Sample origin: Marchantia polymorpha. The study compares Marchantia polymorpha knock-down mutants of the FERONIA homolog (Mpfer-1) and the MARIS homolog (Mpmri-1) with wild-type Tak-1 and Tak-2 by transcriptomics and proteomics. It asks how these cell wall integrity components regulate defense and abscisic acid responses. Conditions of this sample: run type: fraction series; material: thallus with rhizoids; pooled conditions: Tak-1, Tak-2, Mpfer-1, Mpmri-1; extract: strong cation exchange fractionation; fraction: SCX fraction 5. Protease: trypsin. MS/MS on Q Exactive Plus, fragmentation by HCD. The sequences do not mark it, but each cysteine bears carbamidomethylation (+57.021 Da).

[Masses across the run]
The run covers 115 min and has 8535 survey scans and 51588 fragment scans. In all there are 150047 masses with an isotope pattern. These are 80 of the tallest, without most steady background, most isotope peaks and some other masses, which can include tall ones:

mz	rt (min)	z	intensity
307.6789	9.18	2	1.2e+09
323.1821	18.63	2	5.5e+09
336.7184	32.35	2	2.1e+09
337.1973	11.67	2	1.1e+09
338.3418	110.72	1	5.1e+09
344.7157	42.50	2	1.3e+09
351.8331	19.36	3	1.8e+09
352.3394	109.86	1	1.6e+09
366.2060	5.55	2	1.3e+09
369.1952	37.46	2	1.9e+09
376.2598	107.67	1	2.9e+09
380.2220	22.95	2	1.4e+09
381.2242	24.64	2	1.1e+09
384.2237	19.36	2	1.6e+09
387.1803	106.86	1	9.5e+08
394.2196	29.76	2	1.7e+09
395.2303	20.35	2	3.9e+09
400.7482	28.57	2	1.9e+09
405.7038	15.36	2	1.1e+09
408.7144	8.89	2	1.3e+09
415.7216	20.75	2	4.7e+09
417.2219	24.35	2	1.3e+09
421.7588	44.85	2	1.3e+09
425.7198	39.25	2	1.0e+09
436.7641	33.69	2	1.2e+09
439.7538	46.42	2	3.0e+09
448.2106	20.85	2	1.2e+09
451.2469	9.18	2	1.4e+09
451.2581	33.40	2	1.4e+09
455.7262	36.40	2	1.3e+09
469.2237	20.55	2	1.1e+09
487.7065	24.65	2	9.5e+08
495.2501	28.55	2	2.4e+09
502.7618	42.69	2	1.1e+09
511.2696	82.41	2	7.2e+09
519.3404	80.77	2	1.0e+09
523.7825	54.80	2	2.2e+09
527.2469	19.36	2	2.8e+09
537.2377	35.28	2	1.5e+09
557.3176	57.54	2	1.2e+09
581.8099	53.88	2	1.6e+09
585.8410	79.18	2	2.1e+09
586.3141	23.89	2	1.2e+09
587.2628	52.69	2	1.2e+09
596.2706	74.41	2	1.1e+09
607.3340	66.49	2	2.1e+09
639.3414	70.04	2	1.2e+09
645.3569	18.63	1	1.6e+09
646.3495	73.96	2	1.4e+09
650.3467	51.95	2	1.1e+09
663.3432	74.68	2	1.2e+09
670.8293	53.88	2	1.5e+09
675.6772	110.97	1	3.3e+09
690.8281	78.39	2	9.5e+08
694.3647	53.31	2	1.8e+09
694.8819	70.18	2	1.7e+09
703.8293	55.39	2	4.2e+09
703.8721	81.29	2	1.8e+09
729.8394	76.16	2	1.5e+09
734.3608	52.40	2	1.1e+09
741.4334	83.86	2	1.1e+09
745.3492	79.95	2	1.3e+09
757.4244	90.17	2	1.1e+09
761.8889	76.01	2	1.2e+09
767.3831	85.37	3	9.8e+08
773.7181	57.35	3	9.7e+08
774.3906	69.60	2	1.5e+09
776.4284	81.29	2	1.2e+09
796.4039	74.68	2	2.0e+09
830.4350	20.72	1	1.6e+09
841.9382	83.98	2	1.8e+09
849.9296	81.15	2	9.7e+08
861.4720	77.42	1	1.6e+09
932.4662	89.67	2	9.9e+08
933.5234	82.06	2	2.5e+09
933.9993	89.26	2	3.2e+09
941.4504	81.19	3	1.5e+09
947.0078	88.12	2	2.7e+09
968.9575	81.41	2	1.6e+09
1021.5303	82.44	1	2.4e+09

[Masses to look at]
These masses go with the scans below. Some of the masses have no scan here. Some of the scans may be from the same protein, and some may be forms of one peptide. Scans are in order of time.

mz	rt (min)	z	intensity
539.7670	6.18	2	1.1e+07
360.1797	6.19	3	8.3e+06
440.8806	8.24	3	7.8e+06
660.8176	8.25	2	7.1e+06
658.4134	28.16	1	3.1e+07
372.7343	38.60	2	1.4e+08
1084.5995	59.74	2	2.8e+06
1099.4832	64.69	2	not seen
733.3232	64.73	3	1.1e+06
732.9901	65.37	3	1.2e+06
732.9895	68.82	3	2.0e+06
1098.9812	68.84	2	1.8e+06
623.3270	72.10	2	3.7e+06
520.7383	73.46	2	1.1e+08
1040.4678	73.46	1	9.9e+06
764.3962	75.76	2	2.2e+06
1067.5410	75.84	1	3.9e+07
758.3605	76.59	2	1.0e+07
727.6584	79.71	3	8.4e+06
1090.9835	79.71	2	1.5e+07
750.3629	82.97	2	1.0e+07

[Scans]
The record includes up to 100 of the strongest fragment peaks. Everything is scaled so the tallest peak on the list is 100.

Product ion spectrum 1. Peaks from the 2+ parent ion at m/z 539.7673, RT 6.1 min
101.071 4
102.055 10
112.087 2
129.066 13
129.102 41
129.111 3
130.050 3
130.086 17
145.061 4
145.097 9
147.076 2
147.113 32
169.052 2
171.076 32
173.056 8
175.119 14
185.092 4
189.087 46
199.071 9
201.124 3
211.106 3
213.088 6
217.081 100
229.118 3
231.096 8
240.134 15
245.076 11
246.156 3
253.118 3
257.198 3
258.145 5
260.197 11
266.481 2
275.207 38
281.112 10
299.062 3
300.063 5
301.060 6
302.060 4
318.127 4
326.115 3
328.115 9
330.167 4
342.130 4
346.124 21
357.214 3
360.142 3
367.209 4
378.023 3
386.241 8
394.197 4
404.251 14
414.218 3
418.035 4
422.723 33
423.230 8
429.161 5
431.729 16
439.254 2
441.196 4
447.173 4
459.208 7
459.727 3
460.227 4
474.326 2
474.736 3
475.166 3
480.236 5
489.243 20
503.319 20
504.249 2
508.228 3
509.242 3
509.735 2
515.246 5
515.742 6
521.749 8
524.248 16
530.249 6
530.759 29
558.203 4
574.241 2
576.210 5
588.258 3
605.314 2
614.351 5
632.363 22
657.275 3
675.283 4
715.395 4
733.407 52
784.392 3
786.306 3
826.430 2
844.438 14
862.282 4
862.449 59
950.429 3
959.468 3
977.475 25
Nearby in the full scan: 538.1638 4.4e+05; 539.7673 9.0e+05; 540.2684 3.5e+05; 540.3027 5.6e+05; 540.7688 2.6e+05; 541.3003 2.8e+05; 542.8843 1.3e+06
Peak annotations: imm(E) (102.055); y1-H2O (129.102); y1-NH3 (130.086); y1 (147.113); a2 (189.087); b2-H2O (199.071); internal-EV-CO (201.124); internal-EV-H2O (211.106); internal-ET-H2O (213.088); b2 (217.081); internal-EV (229.118); internal-ET (231.096); internal-EK-H2O (240.134); internal-DE (245.076); y2-H2O (257.198); internal-EK (258.145); y2 (275.207); a3 (318.127); b3-H2O (328.115); internal-TEV (330.167); internal-ETE-H2O (342.130); b3 (346.124); internal-VEK (357.214); internal-ETE (360.142); y6^2 (367.209); y3-H2O (386.241); y3 (404.251); y7-H2O^2 (422.723); b4-H2O (429.161); y7^2 (431.729); b4 (447.173); internal-ETEV (459.208); internal-DETE (475.166); y8-H2O^2 (480.236); y8^2 (489.243); y4 (503.319); p-H2O^2 (530.759); b5-H2O (558.203); b5 (576.210); y5-H2O (614.351); y5 (632.363); b6-H2O (657.275); b6 (675.283); y6-H2O (715.395); y6 (733.407); b7-H2O (786.306); y7-H2O (844.438); y7 (862.449); y8-H2O (959.468); y8 (977.475)
Interpretation: TDETEVEKK (very strong)
Protein: Tyrosine specific protein phosphatases domain-containing protein (Mp_1g21210, A0AAF6ASK5)

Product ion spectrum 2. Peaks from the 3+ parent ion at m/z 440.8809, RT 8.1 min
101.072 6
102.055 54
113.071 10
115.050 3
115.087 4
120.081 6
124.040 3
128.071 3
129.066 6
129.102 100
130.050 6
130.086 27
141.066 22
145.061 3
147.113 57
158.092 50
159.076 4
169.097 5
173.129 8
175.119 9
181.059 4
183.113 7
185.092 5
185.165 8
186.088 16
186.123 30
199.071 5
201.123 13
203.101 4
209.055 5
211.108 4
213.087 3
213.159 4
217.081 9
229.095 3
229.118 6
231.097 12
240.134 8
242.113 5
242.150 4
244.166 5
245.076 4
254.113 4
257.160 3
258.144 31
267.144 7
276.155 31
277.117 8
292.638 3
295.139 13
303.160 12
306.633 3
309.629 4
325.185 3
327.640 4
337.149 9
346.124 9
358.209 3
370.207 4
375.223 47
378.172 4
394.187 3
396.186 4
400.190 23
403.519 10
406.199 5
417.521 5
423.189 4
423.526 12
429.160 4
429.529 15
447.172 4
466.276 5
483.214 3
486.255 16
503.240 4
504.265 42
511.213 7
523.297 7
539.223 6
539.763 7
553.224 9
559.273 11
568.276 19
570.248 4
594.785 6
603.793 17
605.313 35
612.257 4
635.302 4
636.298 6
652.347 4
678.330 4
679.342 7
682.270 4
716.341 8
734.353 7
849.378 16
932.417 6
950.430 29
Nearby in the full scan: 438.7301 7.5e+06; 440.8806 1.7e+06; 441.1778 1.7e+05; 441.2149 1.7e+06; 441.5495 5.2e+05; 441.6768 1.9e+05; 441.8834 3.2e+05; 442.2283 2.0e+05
Peak annotations: internal-AG-CO (101.072); imm(E) (102.055); internal-AG (129.066); y1-H2O (129.102); y1-NH3 (130.086); y1 (147.113); a2 (158.092); b2 (186.088); internal-GK (186.123); internal-TD-H2O (199.071); internal-EV-CO (201.123); internal-ET-CO (203.101); internal-EV-H2O (211.108); internal-ET-H2O (213.087); internal-TD (217.081); internal-EV (229.118); internal-ET (231.097); internal-DE (245.076); internal-AGK (257.160); y2-H2O (258.144); y2 (276.155); y5^2 (303.160); internal-TDE (346.124); internal-AGKT (358.209); y3 (375.223); internal-TDET (447.172); y4-H2O (486.255); y4 (504.265); y9^2 (539.763); y10-H2O^2 (559.273); y10^2 (568.276); b6-NH3 (570.248); y11-H2O^2 (594.785); y11^2 (603.793); y5 (605.313); y6-H2O (716.341); y6 (734.353); y7 (849.378); y8-H2O (932.417); y8 (950.430)
Interpretation: NAGKTDETEVEK (very strong)
Protein: Tyrosine specific protein phosphatases domain-containing protein (Mp_1g21210, A0AAF6ASK5)

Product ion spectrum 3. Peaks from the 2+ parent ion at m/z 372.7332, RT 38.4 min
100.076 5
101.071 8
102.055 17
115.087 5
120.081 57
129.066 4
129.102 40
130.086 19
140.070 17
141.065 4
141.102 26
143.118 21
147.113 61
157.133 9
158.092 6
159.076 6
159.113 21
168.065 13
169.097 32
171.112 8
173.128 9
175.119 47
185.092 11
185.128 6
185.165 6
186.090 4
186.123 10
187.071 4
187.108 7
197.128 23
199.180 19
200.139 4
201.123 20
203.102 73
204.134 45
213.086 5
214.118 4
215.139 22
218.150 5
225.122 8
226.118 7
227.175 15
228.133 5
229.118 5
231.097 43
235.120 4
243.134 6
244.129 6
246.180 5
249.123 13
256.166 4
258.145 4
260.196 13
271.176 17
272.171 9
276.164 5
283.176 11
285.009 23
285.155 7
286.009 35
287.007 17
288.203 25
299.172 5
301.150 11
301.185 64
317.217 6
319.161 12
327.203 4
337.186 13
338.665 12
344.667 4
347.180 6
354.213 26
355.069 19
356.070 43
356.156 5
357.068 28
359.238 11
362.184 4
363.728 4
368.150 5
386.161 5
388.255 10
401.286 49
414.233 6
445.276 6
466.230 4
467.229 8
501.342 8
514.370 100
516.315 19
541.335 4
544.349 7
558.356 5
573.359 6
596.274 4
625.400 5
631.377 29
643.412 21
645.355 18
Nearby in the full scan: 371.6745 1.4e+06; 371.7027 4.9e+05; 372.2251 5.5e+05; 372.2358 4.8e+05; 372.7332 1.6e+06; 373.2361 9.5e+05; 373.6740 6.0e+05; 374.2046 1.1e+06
Peak annotations: y1-H2O (129.102); y1-NH3 (130.086); y1 (147.113); a2 (173.128); b2 (201.123); y2 (260.196); p-H2O^2 (363.728); y4-NH3 (414.233); y5 (544.349); y6 (631.377)
Interpretation: LSLGNLK (weak); alternatively ISVNIAK (very weak)

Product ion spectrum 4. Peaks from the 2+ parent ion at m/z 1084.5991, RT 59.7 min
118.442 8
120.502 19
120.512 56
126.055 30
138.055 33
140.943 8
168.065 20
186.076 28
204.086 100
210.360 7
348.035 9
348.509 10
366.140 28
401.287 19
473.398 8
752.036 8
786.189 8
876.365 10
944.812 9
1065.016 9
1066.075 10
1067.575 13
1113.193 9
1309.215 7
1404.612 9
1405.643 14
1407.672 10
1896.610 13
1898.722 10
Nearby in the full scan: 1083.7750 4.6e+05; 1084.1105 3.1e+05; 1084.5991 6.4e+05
Peak annotations: none made
Interpretation: not identified

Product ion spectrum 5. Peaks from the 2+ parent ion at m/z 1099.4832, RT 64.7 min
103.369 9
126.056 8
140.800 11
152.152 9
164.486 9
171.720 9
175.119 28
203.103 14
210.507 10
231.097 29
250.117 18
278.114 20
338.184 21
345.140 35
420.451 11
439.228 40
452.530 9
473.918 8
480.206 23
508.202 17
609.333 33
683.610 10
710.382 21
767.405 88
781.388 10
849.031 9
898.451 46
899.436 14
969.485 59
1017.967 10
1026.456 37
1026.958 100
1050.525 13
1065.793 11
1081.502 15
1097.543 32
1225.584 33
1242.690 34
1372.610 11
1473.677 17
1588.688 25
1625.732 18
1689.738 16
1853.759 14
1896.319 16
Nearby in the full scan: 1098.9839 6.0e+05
Peak annotations: y1 (175.119); a2 (203.103); b2 (231.097); internal-NY-CO (250.117); internal-NY (278.114); y2 (338.184); b3 (345.140); y3 (439.228); a4 (480.206); b4 (508.202); y5 (609.333); y6 (710.382); y7 (767.405); y8 (898.451); y9 (969.485); y10 (1097.543); y11 (1225.584); y12 (1372.610); y13 (1473.677); y14 (1588.688); y15 (1689.738)
Interpretation: TENYTDTM(+15.99)QQAMGTGLTYR as its M+1 isotope (very strong)
Protein: Tyrosine specific protein phosphatases domain-containing protein (Mp_1g21210, A0AAF6ASK5)

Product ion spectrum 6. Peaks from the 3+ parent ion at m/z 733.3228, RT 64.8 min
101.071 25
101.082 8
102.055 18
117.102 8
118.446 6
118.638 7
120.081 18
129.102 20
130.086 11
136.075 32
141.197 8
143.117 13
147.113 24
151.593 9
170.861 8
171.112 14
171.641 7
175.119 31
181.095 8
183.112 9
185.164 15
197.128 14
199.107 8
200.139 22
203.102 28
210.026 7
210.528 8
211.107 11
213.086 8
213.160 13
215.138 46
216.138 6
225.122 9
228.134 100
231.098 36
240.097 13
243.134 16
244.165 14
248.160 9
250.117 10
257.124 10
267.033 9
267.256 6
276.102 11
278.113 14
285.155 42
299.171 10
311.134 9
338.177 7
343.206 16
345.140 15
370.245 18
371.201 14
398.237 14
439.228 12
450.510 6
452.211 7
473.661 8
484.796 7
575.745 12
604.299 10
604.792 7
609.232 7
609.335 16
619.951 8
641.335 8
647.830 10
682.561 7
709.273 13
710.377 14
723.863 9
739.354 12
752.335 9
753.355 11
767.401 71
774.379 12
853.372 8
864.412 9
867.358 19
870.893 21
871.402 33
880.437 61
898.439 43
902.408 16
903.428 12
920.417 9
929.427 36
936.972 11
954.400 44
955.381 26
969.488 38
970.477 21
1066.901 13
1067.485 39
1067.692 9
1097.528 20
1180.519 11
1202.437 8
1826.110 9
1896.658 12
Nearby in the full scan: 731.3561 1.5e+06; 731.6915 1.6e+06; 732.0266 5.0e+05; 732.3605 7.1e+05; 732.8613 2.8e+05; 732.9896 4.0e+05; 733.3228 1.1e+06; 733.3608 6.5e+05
Peak annotations: imm(Q) (101.071); imm(E) (102.055); imm(Y) (136.075); y1 (175.119); a2 (203.102); b2-H2O (213.086); b2 (231.098); y2 (338.177); b3 (345.140); y3 (439.228); y11-H2O^2 (604.299); y11-NH3^2 (604.792); y5 (609.335); y6 (710.377); y7 (767.401); y8-H2O (880.437); y8 (898.439); y9 (969.488); y10 (1097.528)
Interpretation: TENYTDTM(+15.99)QQAMGTGLTYR as its M+1 isotope (very strong)
Protein: Tyrosine specific protein phosphatases domain-containing protein (Mp_1g21210, A0AAF6ASK5)

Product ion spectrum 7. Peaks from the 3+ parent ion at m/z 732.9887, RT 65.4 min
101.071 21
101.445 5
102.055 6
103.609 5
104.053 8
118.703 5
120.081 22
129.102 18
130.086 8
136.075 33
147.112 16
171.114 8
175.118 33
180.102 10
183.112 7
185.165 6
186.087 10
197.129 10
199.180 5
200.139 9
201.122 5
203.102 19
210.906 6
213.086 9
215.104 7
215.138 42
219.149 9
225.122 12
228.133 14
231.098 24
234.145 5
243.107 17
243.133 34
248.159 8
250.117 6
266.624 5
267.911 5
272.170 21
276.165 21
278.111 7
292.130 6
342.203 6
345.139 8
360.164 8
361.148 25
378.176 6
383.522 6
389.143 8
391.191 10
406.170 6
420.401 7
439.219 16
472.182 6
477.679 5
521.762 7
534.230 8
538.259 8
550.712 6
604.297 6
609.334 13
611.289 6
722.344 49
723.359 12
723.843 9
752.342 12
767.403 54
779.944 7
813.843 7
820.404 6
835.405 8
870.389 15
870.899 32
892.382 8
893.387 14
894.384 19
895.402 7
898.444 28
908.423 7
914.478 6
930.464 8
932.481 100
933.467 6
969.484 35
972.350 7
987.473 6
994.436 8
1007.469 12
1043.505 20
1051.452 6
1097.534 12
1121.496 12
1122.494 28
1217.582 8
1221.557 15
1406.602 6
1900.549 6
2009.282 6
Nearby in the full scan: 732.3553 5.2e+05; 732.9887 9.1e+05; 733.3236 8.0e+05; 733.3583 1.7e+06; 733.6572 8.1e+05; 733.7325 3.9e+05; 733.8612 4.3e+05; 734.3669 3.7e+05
Peak annotations: imm(Q) (101.071); imm(E) (102.055); imm(M) (104.053); imm(Y) (136.075); y1 (175.118); a2 (203.102); b2-H2O (213.086); b2 (231.098); b3 (345.139); y11-H2O^2 (604.297); y5 (609.334); y7 (767.403); y8 (898.444); y9 (969.484); b8 (972.350); y10 (1097.534)
Interpretation: TENYTDTM(+15.99)QQAMGTGLTYR (very strong)
Protein: Tyrosine specific protein phosphatases domain-containing protein (Mp_1g21210, A0AAF6ASK5)

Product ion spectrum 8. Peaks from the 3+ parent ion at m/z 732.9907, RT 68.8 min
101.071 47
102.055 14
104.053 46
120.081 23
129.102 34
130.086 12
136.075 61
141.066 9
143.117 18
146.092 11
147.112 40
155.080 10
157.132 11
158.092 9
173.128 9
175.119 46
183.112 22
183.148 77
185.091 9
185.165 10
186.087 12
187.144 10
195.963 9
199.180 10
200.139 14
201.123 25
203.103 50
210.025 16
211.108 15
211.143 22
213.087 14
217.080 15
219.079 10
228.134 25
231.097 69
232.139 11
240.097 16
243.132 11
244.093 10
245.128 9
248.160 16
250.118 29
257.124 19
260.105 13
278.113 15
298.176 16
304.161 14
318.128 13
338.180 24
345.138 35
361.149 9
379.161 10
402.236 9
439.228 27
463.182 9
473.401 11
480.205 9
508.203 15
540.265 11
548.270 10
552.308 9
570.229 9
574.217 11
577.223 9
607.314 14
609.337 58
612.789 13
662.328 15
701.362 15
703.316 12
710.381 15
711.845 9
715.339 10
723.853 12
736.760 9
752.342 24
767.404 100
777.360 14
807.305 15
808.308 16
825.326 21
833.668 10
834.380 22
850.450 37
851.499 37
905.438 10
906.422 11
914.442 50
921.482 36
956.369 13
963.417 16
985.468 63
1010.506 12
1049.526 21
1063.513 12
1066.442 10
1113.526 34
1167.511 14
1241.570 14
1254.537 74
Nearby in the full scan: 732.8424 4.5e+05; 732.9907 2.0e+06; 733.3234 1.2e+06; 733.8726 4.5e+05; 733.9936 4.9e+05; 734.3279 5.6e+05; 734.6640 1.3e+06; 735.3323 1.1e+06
Same precursor as scan 7, but 3 min later. A modification may sit on another residue here, which would move the fragments between the two sites. The peaks in common include scan 7's b2, b3, y1, y5 and y7.
Peak annotations: imm(Q) (101.071); imm(E) (102.055); imm(M) (104.053); imm(Y) (136.075); y1-NH3 (158.092); y1 (175.119); a2 (203.103); b2-H2O (213.087); b2 (231.097); internal-TDT (318.128); y2 (338.180); b3 (345.138); internal-NYT-H2O (361.149); internal-NYT (379.161); y3 (439.228); a4 (480.205); b4 (508.203); y10-H2O^2 (548.270); y4 (552.308); y5 (609.337); y11-NH3^2 (612.789); y6 (710.381); y7 (767.404); b7-H2O (807.305); b7-NH3 (808.308); b7 (825.326); y8 (914.442); y9-CH4SO (921.482); b8 (956.369); y9 (985.468); y10 (1113.526); y11 (1241.570)
Interpretation: TENYTDTMQQAM(+15.99)GTGLTYR (very strong)
Protein: Tyrosine specific protein phosphatases domain-containing protein (Mp_1g21210, A0AAF6ASK5)

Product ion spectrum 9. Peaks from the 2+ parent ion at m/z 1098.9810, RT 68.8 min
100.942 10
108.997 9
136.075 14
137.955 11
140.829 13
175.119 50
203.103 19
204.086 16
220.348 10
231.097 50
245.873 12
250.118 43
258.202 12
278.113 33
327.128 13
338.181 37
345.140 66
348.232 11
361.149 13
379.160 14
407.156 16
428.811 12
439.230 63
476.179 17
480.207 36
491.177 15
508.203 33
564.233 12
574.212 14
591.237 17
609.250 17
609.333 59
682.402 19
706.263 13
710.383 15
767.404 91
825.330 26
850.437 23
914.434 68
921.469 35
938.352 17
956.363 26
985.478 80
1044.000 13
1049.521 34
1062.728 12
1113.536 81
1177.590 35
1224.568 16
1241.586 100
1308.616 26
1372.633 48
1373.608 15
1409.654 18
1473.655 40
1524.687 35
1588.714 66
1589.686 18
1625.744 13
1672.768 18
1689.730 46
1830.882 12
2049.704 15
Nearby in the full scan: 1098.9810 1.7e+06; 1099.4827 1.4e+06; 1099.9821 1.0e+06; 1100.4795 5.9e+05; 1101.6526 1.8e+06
The same neutral mass as scan 8, in a different charge state and at about the same time. Shared peaks include scan 8's y3, y5, y6, y7, y8, y9, y10 and y11.
Peak annotations: imm(Y) (136.075); y1 (175.119); a2 (203.103); b2 (231.097); internal-NY-CO (250.118); internal-NY (278.113); b3-H2O (327.128); y2 (338.181); b3 (345.140); internal-NYT-H2O (361.149); internal-NYT (379.160); internal-ENY (407.156); y3 (439.230); internal-DTMQ (476.179); a4 (480.207); b4-NH3 (491.177); b4 (508.203); b5-H2O (591.237); b5 (609.250); y5 (609.333); b6-H2O (706.263); y6 (710.383); y7 (767.404); b7 (825.330); y8-CH4SO (850.437); y8 (914.434); b8-H2O (938.352); b8 (956.363); y9 (985.478); y10 (1113.536); y11-CH4SO (1177.590); y11-NH3 (1224.568); y11 (1241.586); y12 (1372.633); y14 (1588.714)
Interpretation: TENYTDTMQQAM(+15.99)GTGLTYR (very strong)
Protein: Tyrosine specific protein phosphatases domain-containing protein (Mp_1g21210, A0AAF6ASK5)

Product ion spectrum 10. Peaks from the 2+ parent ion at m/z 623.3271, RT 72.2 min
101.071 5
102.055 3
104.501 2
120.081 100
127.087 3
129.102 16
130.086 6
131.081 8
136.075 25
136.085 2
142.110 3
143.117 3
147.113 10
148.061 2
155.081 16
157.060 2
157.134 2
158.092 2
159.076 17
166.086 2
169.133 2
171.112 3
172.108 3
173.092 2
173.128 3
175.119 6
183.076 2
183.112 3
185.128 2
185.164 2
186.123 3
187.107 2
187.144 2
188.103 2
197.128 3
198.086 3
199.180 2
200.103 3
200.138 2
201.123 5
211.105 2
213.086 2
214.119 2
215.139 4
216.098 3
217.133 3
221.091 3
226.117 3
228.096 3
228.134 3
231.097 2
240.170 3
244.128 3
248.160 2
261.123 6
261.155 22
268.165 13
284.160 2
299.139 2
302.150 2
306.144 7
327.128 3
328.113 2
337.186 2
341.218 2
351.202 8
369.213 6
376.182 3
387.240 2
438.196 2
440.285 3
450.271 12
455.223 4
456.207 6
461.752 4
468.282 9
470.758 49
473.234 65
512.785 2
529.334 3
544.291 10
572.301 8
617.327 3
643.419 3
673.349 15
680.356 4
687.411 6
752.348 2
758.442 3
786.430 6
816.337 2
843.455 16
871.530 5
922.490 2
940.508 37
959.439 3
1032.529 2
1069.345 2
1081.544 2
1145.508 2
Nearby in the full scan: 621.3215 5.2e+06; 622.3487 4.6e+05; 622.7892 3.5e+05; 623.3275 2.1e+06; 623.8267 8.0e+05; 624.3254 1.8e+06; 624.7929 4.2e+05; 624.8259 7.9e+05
Peak annotations: imm(F) (120.081); internal-PG-CO (127.087); y1-H2O (129.102); y1-NH3 (130.086); a2 (131.081); internal-GL-CO (143.117); y1 (147.113); internal-PG (155.081); b2 (159.076); internal-VP-CO (169.133); internal-GL (171.112); internal-TV-CO (173.128); internal-TV-H2O (183.112); internal-LT-CO (187.144); internal-VP (197.128); internal-TV (201.123); internal-PD (213.086); internal-LT (215.139); y2-NH3 (244.128); y2 (261.155); internal-PGL (268.165); internal-FPG (302.150); b3 (306.144); internal-PDN (327.128); internal-PGLT (369.213); y3 (376.182); y4-H2O (455.223); y4-NH3 (456.207); y9-H2O^2 (461.752); internal-PGLTV (468.282); y9^2 (470.758); y4 (473.234); y10^2 (544.291); y5 (572.301); y6 (673.349); y7 (786.430); y8 (843.455); y9-H2O (922.490); y9 (940.508)
Interpretation: SAFPGLTVPDNK (very strong)
Protein: RNA helicase (AXG93_731s1040, A0A176VQJ0)

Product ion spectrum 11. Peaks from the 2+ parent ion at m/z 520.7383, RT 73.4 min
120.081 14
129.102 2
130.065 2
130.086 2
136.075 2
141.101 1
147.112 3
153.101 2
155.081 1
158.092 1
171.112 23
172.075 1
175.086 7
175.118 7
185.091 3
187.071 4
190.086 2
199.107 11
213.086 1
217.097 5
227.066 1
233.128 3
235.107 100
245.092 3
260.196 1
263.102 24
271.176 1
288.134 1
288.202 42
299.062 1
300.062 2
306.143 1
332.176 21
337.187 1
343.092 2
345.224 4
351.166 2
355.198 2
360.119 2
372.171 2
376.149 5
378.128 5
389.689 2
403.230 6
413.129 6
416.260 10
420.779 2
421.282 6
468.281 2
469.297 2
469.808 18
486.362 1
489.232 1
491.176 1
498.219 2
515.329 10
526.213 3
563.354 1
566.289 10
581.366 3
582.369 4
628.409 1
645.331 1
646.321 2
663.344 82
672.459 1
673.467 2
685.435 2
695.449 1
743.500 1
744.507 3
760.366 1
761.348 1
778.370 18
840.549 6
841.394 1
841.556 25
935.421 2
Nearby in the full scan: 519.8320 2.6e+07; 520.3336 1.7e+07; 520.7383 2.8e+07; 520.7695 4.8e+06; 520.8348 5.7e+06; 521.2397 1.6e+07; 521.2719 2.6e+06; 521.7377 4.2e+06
Peak annotations: imm(F) (120.081); imm(Y) (136.075); y1-NH3 (158.092); y1 (175.118); internal-DP-CO (185.091); internal-DP (213.086); a2 (235.107); b2-H2O (245.092); b2 (263.102); y2-NH3 (271.176); y2 (288.202); y5^2 (332.176); b3-H2O (360.119); internal-DPY (376.149); b3 (378.128); y6^2 (389.689); y3 (403.230); internal-PYDL (489.232); internal-DPYD (491.176); y4 (566.289); y5-H2O (645.331); y5-NH3 (646.321); y5 (663.344); y6-H2O (760.366); y6-NH3 (761.348); y6 (778.370)
Interpretation: DFDPYDLR (very strong)
Protein: Tyrosine specific protein phosphatases domain-containing protein (Mp_1g21210, A0AAF6ASK5)
Probably co-isolated: TPPASVLLLK, 2+, precursor 519.83. Ions: y1 (147.112); b2 (199.107); y2 (260.196); y4 (486.362); y6 (672.459); y7 (743.500); y8 (840.549)

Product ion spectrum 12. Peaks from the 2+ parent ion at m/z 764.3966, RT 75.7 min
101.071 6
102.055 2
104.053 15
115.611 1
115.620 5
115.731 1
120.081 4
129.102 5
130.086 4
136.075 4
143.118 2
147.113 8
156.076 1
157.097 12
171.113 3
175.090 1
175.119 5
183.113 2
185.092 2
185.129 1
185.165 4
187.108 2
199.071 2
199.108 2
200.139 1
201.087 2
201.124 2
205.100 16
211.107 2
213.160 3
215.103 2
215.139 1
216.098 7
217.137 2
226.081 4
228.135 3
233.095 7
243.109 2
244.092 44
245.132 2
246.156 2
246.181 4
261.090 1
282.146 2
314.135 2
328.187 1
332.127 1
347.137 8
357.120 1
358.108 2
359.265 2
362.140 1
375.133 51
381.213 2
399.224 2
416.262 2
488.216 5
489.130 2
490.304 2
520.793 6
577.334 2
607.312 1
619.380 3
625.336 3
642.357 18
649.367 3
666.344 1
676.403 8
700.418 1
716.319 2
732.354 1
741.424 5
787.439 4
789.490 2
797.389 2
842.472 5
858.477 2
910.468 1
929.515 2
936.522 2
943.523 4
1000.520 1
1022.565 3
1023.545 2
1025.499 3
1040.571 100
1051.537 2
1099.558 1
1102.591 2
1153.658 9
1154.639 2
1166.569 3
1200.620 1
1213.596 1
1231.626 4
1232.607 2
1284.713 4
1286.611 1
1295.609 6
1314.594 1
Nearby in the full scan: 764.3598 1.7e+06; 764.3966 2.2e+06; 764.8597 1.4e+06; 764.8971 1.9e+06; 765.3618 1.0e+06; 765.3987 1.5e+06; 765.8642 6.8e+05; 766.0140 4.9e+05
Peak annotations: imm(Q) (101.071); imm(E) (102.055); imm(M) (104.053); internal-PT-CO (171.113); y1 (175.119); internal-TV-H2O (183.113); internal-PT (199.108); internal-TV (201.124); a2 (216.098); internal-ML-CO (217.137); b2-H2O (226.081); internal-EM-CO (233.095); b2 (244.092); internal-ML (245.132); internal-EM (261.090); a3 (347.137); b3-H2O (357.120); b3-NH3 (358.108); b3 (375.133); internal-PTTV (399.224); y3 (416.262); b4 (488.216); y9^2 (520.793); y10^2 (577.334); y5-NH3 (625.336); y5 (642.357); y6 (741.424); y7 (842.472); y8 (943.523); y9-H2O (1022.565); y9-NH3 (1023.545); y9 (1040.571); y10 (1153.658); y11 (1284.713)
Interpretation: NEMLPTTVPEIQR (very strong)
Protein: RNA helicase (AXG93_731s1040, A0A176VQJ0)

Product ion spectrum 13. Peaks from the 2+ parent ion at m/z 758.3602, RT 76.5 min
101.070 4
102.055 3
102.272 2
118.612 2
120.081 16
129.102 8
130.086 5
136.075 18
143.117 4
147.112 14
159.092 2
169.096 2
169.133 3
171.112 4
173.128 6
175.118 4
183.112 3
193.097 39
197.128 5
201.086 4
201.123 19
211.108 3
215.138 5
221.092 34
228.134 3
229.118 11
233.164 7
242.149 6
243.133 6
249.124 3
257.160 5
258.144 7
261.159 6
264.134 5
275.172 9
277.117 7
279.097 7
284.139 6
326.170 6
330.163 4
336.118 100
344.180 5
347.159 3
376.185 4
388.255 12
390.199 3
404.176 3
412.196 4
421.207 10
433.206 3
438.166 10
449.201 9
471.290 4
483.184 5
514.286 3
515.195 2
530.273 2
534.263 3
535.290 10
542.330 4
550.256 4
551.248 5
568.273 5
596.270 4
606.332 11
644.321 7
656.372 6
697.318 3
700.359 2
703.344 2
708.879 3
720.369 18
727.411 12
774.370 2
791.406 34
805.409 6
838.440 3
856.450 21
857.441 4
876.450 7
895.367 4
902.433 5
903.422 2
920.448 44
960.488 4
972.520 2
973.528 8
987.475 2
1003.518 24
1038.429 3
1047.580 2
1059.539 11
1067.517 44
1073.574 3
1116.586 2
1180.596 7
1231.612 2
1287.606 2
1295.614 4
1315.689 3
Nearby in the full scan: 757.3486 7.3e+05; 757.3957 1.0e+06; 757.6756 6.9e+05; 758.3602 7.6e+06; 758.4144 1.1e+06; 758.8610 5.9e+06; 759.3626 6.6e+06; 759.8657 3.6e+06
Peak annotations: imm(Q) (101.070); imm(E) (102.055); imm(F) (120.081); y1-H2O (129.102); y1-NH3 (130.086); imm(Y) (136.075); y1 (147.112); a2 (193.097); internal-EA (201.086); internal-DL-CO (201.123); b2 (221.092); internal-DL (229.118); internal-LF-CO (233.164); internal-LQ (242.149); internal-FE-CO (249.124); y2-H2O (257.160); y2-NH3 (258.144); internal-LF (261.159); y2 (275.172); internal-FE (277.117); internal-YD (279.097); b3 (336.118); internal-DLF (376.185); y3 (388.255); internal-LFE (390.199); a4 (421.207); b4 (449.201); y4-CH4SO (471.290); y9^2 (534.263); y4 (535.290); y5-CH4SO (542.330); a5 (568.273); b5 (596.270); y5 (606.332); y6-CH4SO (656.372); y6-NH3 (703.344); y6 (720.369); y7-CH4SO (727.411); y7 (791.406); y8-CH4SO (856.450); y8-H2O (902.433); y8-NH3 (903.422); y8 (920.448); y9-CH4SO (1003.518); y9 (1067.517); y10 (1180.596)
Interpretation: GYDLFEANAM(+15.99)LQK (very strong)
Protein: Tyrosine specific protein phosphatases domain-containing protein (Mp_1g21210, A0AAF6ASK5)

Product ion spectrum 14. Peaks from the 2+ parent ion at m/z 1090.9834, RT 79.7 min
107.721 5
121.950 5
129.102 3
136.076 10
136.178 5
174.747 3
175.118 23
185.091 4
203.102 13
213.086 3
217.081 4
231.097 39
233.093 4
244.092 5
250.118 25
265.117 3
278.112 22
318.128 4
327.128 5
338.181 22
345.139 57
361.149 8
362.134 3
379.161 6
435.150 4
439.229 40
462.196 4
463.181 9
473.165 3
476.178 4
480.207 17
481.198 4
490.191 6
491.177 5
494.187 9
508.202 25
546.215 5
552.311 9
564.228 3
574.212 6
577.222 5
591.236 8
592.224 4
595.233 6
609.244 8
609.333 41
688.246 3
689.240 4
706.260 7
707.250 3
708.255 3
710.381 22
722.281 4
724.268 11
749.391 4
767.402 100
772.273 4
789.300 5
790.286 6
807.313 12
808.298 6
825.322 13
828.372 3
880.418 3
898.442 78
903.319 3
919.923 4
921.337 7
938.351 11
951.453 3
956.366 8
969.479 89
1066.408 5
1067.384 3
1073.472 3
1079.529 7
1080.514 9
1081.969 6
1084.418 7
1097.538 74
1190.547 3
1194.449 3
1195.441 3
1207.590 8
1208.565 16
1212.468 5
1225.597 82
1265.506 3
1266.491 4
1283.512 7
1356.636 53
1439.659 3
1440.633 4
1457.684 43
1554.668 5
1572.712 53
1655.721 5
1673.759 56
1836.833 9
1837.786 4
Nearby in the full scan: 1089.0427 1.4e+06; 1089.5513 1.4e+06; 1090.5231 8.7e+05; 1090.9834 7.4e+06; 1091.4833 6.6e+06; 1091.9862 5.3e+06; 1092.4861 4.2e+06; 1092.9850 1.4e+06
Compared with scan 7, the neutral mass is about 15.99 Da lighter. The peaks in common include that scan's b2, b3, y1, y5, y7, y8, y9 and y10. Shifted by that mass: scan 7's b8 to 956.366.
Peak annotations: imm(Y) (136.076); y1 (175.118); a2 (203.102); b2-H2O (213.086); internal-TD (217.081); b2 (231.097); internal-TM (233.093); internal-EN (244.092); internal-NY-CO (250.118); internal-YT (265.117); internal-NY (278.112); internal-TDT (318.128); b3-H2O (327.128); y2 (338.181); b3 (345.139); internal-NYT-H2O (361.149); internal-NYT (379.161); y3 (439.229); internal-DTMQ (476.178); a4 (480.207); b4-H2O (490.191); b4-NH3 (491.177); internal-NYTD (494.187); b4 (508.202); y4 (552.311); b5-H2O (591.236); b5-NH3 (592.224); b5 (609.244); y5 (609.333); b6-H2O (706.260); b6-NH3 (707.250); y6 (710.381); y7-H2O (749.391); y7 (767.402); b7-H2O (807.313); b7-NH3 (808.298); b7 (825.322); y15-H2O^2 (828.372); y8 (898.442); b8-H2O (938.351); b8 (956.366); y9 (969.479); b9-H2O (1066.408); y10-H2O (1079.529); y10-NH3 (1080.514); p-H2O^2 (1081.969); b9 (1084.418); y10 (1097.538); y11-H2O (1207.590); y11-NH3 (1208.565); y11 (1225.597); b11-H2O (1265.506); b11-NH3 (1266.491); b11 (1283.512); y12 (1356.636); y13 (1457.684); y14 (1572.712); y15 (1673.759); y16 (1836.833)
Interpretation: TENYTDTMQQAMGTGLTYR (very strong)
Protein: Tyrosine specific protein phosphatases domain-containing protein (Mp_1g21210, A0AAF6ASK5)

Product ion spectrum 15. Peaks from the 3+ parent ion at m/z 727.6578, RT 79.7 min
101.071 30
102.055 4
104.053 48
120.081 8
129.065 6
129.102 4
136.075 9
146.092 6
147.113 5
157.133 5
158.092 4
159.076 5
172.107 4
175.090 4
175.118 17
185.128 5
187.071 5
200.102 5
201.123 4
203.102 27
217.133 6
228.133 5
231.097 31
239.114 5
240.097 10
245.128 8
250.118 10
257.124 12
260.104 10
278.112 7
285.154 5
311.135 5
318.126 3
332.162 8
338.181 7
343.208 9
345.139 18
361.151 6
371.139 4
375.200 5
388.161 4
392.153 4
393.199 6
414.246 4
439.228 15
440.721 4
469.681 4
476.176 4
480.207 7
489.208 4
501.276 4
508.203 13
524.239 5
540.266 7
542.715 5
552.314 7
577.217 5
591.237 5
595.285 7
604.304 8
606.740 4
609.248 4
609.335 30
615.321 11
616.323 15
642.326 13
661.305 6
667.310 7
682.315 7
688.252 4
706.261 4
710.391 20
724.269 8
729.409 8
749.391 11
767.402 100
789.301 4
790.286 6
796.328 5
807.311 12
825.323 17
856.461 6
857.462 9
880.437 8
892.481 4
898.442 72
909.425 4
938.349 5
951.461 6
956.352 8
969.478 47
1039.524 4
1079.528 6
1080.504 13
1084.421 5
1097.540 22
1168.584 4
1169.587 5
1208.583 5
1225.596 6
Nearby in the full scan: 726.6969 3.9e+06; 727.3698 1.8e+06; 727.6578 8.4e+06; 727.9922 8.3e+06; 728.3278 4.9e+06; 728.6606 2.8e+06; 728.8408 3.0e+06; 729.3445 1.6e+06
Same neutral mass as scan 14, at another charge and at about the same time. The peaks in common include that scan's y3, y4, y5, y7, y8, y9, y10 and y11.
Peak annotations: imm(Q) (101.071); imm(E) (102.055); imm(M) (104.053); imm(Y) (136.075); y1-NH3 (158.092); internal-GT (159.076); internal-QA-CO (172.107); y1 (175.118); internal-QA (200.102); a2 (203.102); b2 (231.097); internal-NY-CO (250.118); internal-QQ (257.124); internal-MQ (260.104); internal-NY (278.112); internal-TDT (318.126); y2 (338.181); b3 (345.139); internal-TMQ (361.151); y7-H2O^2 (375.200); internal-MQQ (388.161); y3 (439.228); y8-H2O^2 (440.721); internal-DTMQ (476.176); a4 (480.207); internal-TMQQ (489.208); b4 (508.203); y10-H2O^2 (540.266); y4 (552.314); b5-H2O (591.237); b5 (609.248); y5 (609.335); b6-H2O (706.261); b6 (724.269); y7-H2O (749.391); y7 (767.402); b7-H2O (807.311); b7 (825.323); y8-H2O (880.437); y8 (898.442); b8-H2O (938.349); y9-H2O (951.461); y9 (969.478); y10-H2O (1079.528); y10-NH3 (1080.504); b9 (1084.421); y10 (1097.540); y11 (1225.596)
Interpretation: TENYTDTMQQAMGTGLTYR (very strong)
Protein: Tyrosine specific protein phosphatases domain-containing protein (Mp_1g21210, A0AAF6ASK5)

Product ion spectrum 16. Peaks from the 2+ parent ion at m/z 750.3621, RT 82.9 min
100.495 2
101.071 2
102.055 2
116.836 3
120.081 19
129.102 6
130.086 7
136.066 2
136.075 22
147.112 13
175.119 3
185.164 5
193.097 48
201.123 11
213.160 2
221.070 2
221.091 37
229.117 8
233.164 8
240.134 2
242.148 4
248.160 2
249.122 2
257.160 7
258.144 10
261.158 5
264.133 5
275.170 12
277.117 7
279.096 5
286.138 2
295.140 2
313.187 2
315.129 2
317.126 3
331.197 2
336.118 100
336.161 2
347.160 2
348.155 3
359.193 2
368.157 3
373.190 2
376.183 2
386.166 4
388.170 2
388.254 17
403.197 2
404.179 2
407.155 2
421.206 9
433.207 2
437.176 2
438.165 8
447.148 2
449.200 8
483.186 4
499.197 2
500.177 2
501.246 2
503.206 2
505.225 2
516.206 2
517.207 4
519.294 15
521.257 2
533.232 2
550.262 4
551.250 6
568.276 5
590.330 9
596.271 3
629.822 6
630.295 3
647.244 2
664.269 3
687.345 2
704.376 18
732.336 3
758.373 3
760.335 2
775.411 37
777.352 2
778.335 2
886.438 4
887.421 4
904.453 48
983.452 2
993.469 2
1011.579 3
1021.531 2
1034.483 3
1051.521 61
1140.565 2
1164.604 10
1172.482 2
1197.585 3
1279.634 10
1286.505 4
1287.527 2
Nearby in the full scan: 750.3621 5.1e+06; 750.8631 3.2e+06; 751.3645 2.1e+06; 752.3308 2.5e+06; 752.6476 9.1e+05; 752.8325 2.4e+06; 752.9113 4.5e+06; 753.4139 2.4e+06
Against scan 13, the neutral mass is about 16.00 Da lighter. The peaks in common include scan 13's b2, b3, b4, b5, y1, y2 and y3. Moved by the same mass: that scan's y4 to 519.294, y5 to 590.330, y6 to 704.376, y7 to 775.411, y8 to 904.453.
Peak annotations: imm(Q) (101.071); imm(E) (102.055); imm(F) (120.081); y1-H2O (129.102); y1-NH3 (130.086); imm(Y) (136.075); y1 (147.112); a2 (193.097); internal-DL-CO (201.123); b2 (221.091); internal-DL (229.117); internal-LF-CO (233.164); internal-LQ (242.148); internal-FE-CO (249.122); y2-H2O (257.160); y2-NH3 (258.144); internal-LF (261.158); y2 (275.170); internal-FE (277.117); internal-YD (279.096); internal-EAN (315.129); internal-NAM (317.126); b3 (336.118); internal-FEA (348.155); internal-MLQ (373.190); internal-DLF (376.183); internal-EANA (386.166); y3 (388.254); a4 (421.206); b4 (449.200); internal-DLFE (505.225); y4 (519.294); a5 (568.276); y5 (590.330); b5 (596.271); y6-NH3 (687.345); y6 (704.376); y7 (775.411); b7-H2O (778.335); y8-H2O (886.438); y8-NH3 (887.421); y8 (904.453); y9 (1051.521); y10 (1164.604); y11 (1279.634)
Interpretation: GYDLFEANAMLQK (very strong)
Protein: Tyrosine specific protein phosphatases domain-containing protein (Mp_1g21210, A0AAF6ASK5)

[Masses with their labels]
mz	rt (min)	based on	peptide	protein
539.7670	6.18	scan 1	TDETEVEKK	Tyrosine specific protein phosphatases domain-containing protein (A0AAF6ASK5)
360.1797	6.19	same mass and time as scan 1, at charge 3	TDETEVEKK	Tyrosine specific protein phosphatases domain-containing protein (A0AAF6ASK5)
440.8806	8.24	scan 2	NAGKTDETEVEK	Tyrosine specific protein phosphatases domain-containing protein (A0AAF6ASK5)
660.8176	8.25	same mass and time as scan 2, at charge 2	NAGKTDETEVEK	Tyrosine specific protein phosphatases domain-containing protein (A0AAF6ASK5)
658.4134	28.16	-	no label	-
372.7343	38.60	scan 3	LSLGNLK (uncertain)	-
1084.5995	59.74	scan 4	no label	-
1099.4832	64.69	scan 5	TENYTDTM(+15.99)QQAMGTGLTYR as its M+1 isotope	Tyrosine specific protein phosphatases domain-containing protein (A0AAF6ASK5)
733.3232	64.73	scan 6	TENYTDTM(+15.99)QQAMGTGLTYR as its M+1 isotope	Tyrosine specific protein phosphatases domain-containing protein (A0AAF6ASK5)
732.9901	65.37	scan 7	TENYTDTM(+15.99)QQAMGTGLTYR	Tyrosine specific protein phosphatases domain-containing protein (A0AAF6ASK5)
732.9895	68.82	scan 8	TENYTDTMQQAM(+15.99)GTGLTYR	Tyrosine specific protein phosphatases domain-containing protein (A0AAF6ASK5)
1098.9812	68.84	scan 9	TENYTDTMQQAM(+15.99)GTGLTYR	Tyrosine specific protein phosphatases domain-containing protein (A0AAF6ASK5)
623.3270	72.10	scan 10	SAFPGLTVPDNK	RNA helicase (A0A176VQJ0)
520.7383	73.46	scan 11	DFDPYDLR	Tyrosine specific protein phosphatases domain-containing protein (A0AAF6ASK5)
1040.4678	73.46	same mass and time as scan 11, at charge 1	DFDPYDLR	Tyrosine specific protein phosphatases domain-containing protein (A0AAF6ASK5)
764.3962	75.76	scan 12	NEMLPTTVPEIQR	RNA helicase (A0A176VQJ0)
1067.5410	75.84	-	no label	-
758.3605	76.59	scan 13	GYDLFEANAM(+15.99)LQK	Tyrosine specific protein phosphatases domain-containing protein (A0AAF6ASK5)
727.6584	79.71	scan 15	TENYTDTMQQAMGTGLTYR	Tyrosine specific protein phosphatases domain-containing protein (A0AAF6ASK5)
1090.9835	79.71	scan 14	TENYTDTMQQAMGTGLTYR	Tyrosine specific protein phosphatases domain-containing protein (A0AAF6ASK5)
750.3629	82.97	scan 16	GYDLFEANAMLQK	Tyrosine specific protein phosphatases domain-containing protein (A0AAF6ASK5)

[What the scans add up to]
- Scans 1, 2, 5, 6, 7, 8, 9, 11, 13, 14, 15 and 16: 5 peptides of Tyrosine specific protein phosphatases domain-containing protein (Mp_1g21210, A0AAF6ASK5). These scans cover residues 71-102, 177-184 and 229-241 of its 385 residues.
- Scans 10 and 12: 2 peptides of RNA helicase (AXG93_731s1040, A0A176VQJ0). These scans cover residues 95-106 and 973-985 of its 1281 residues.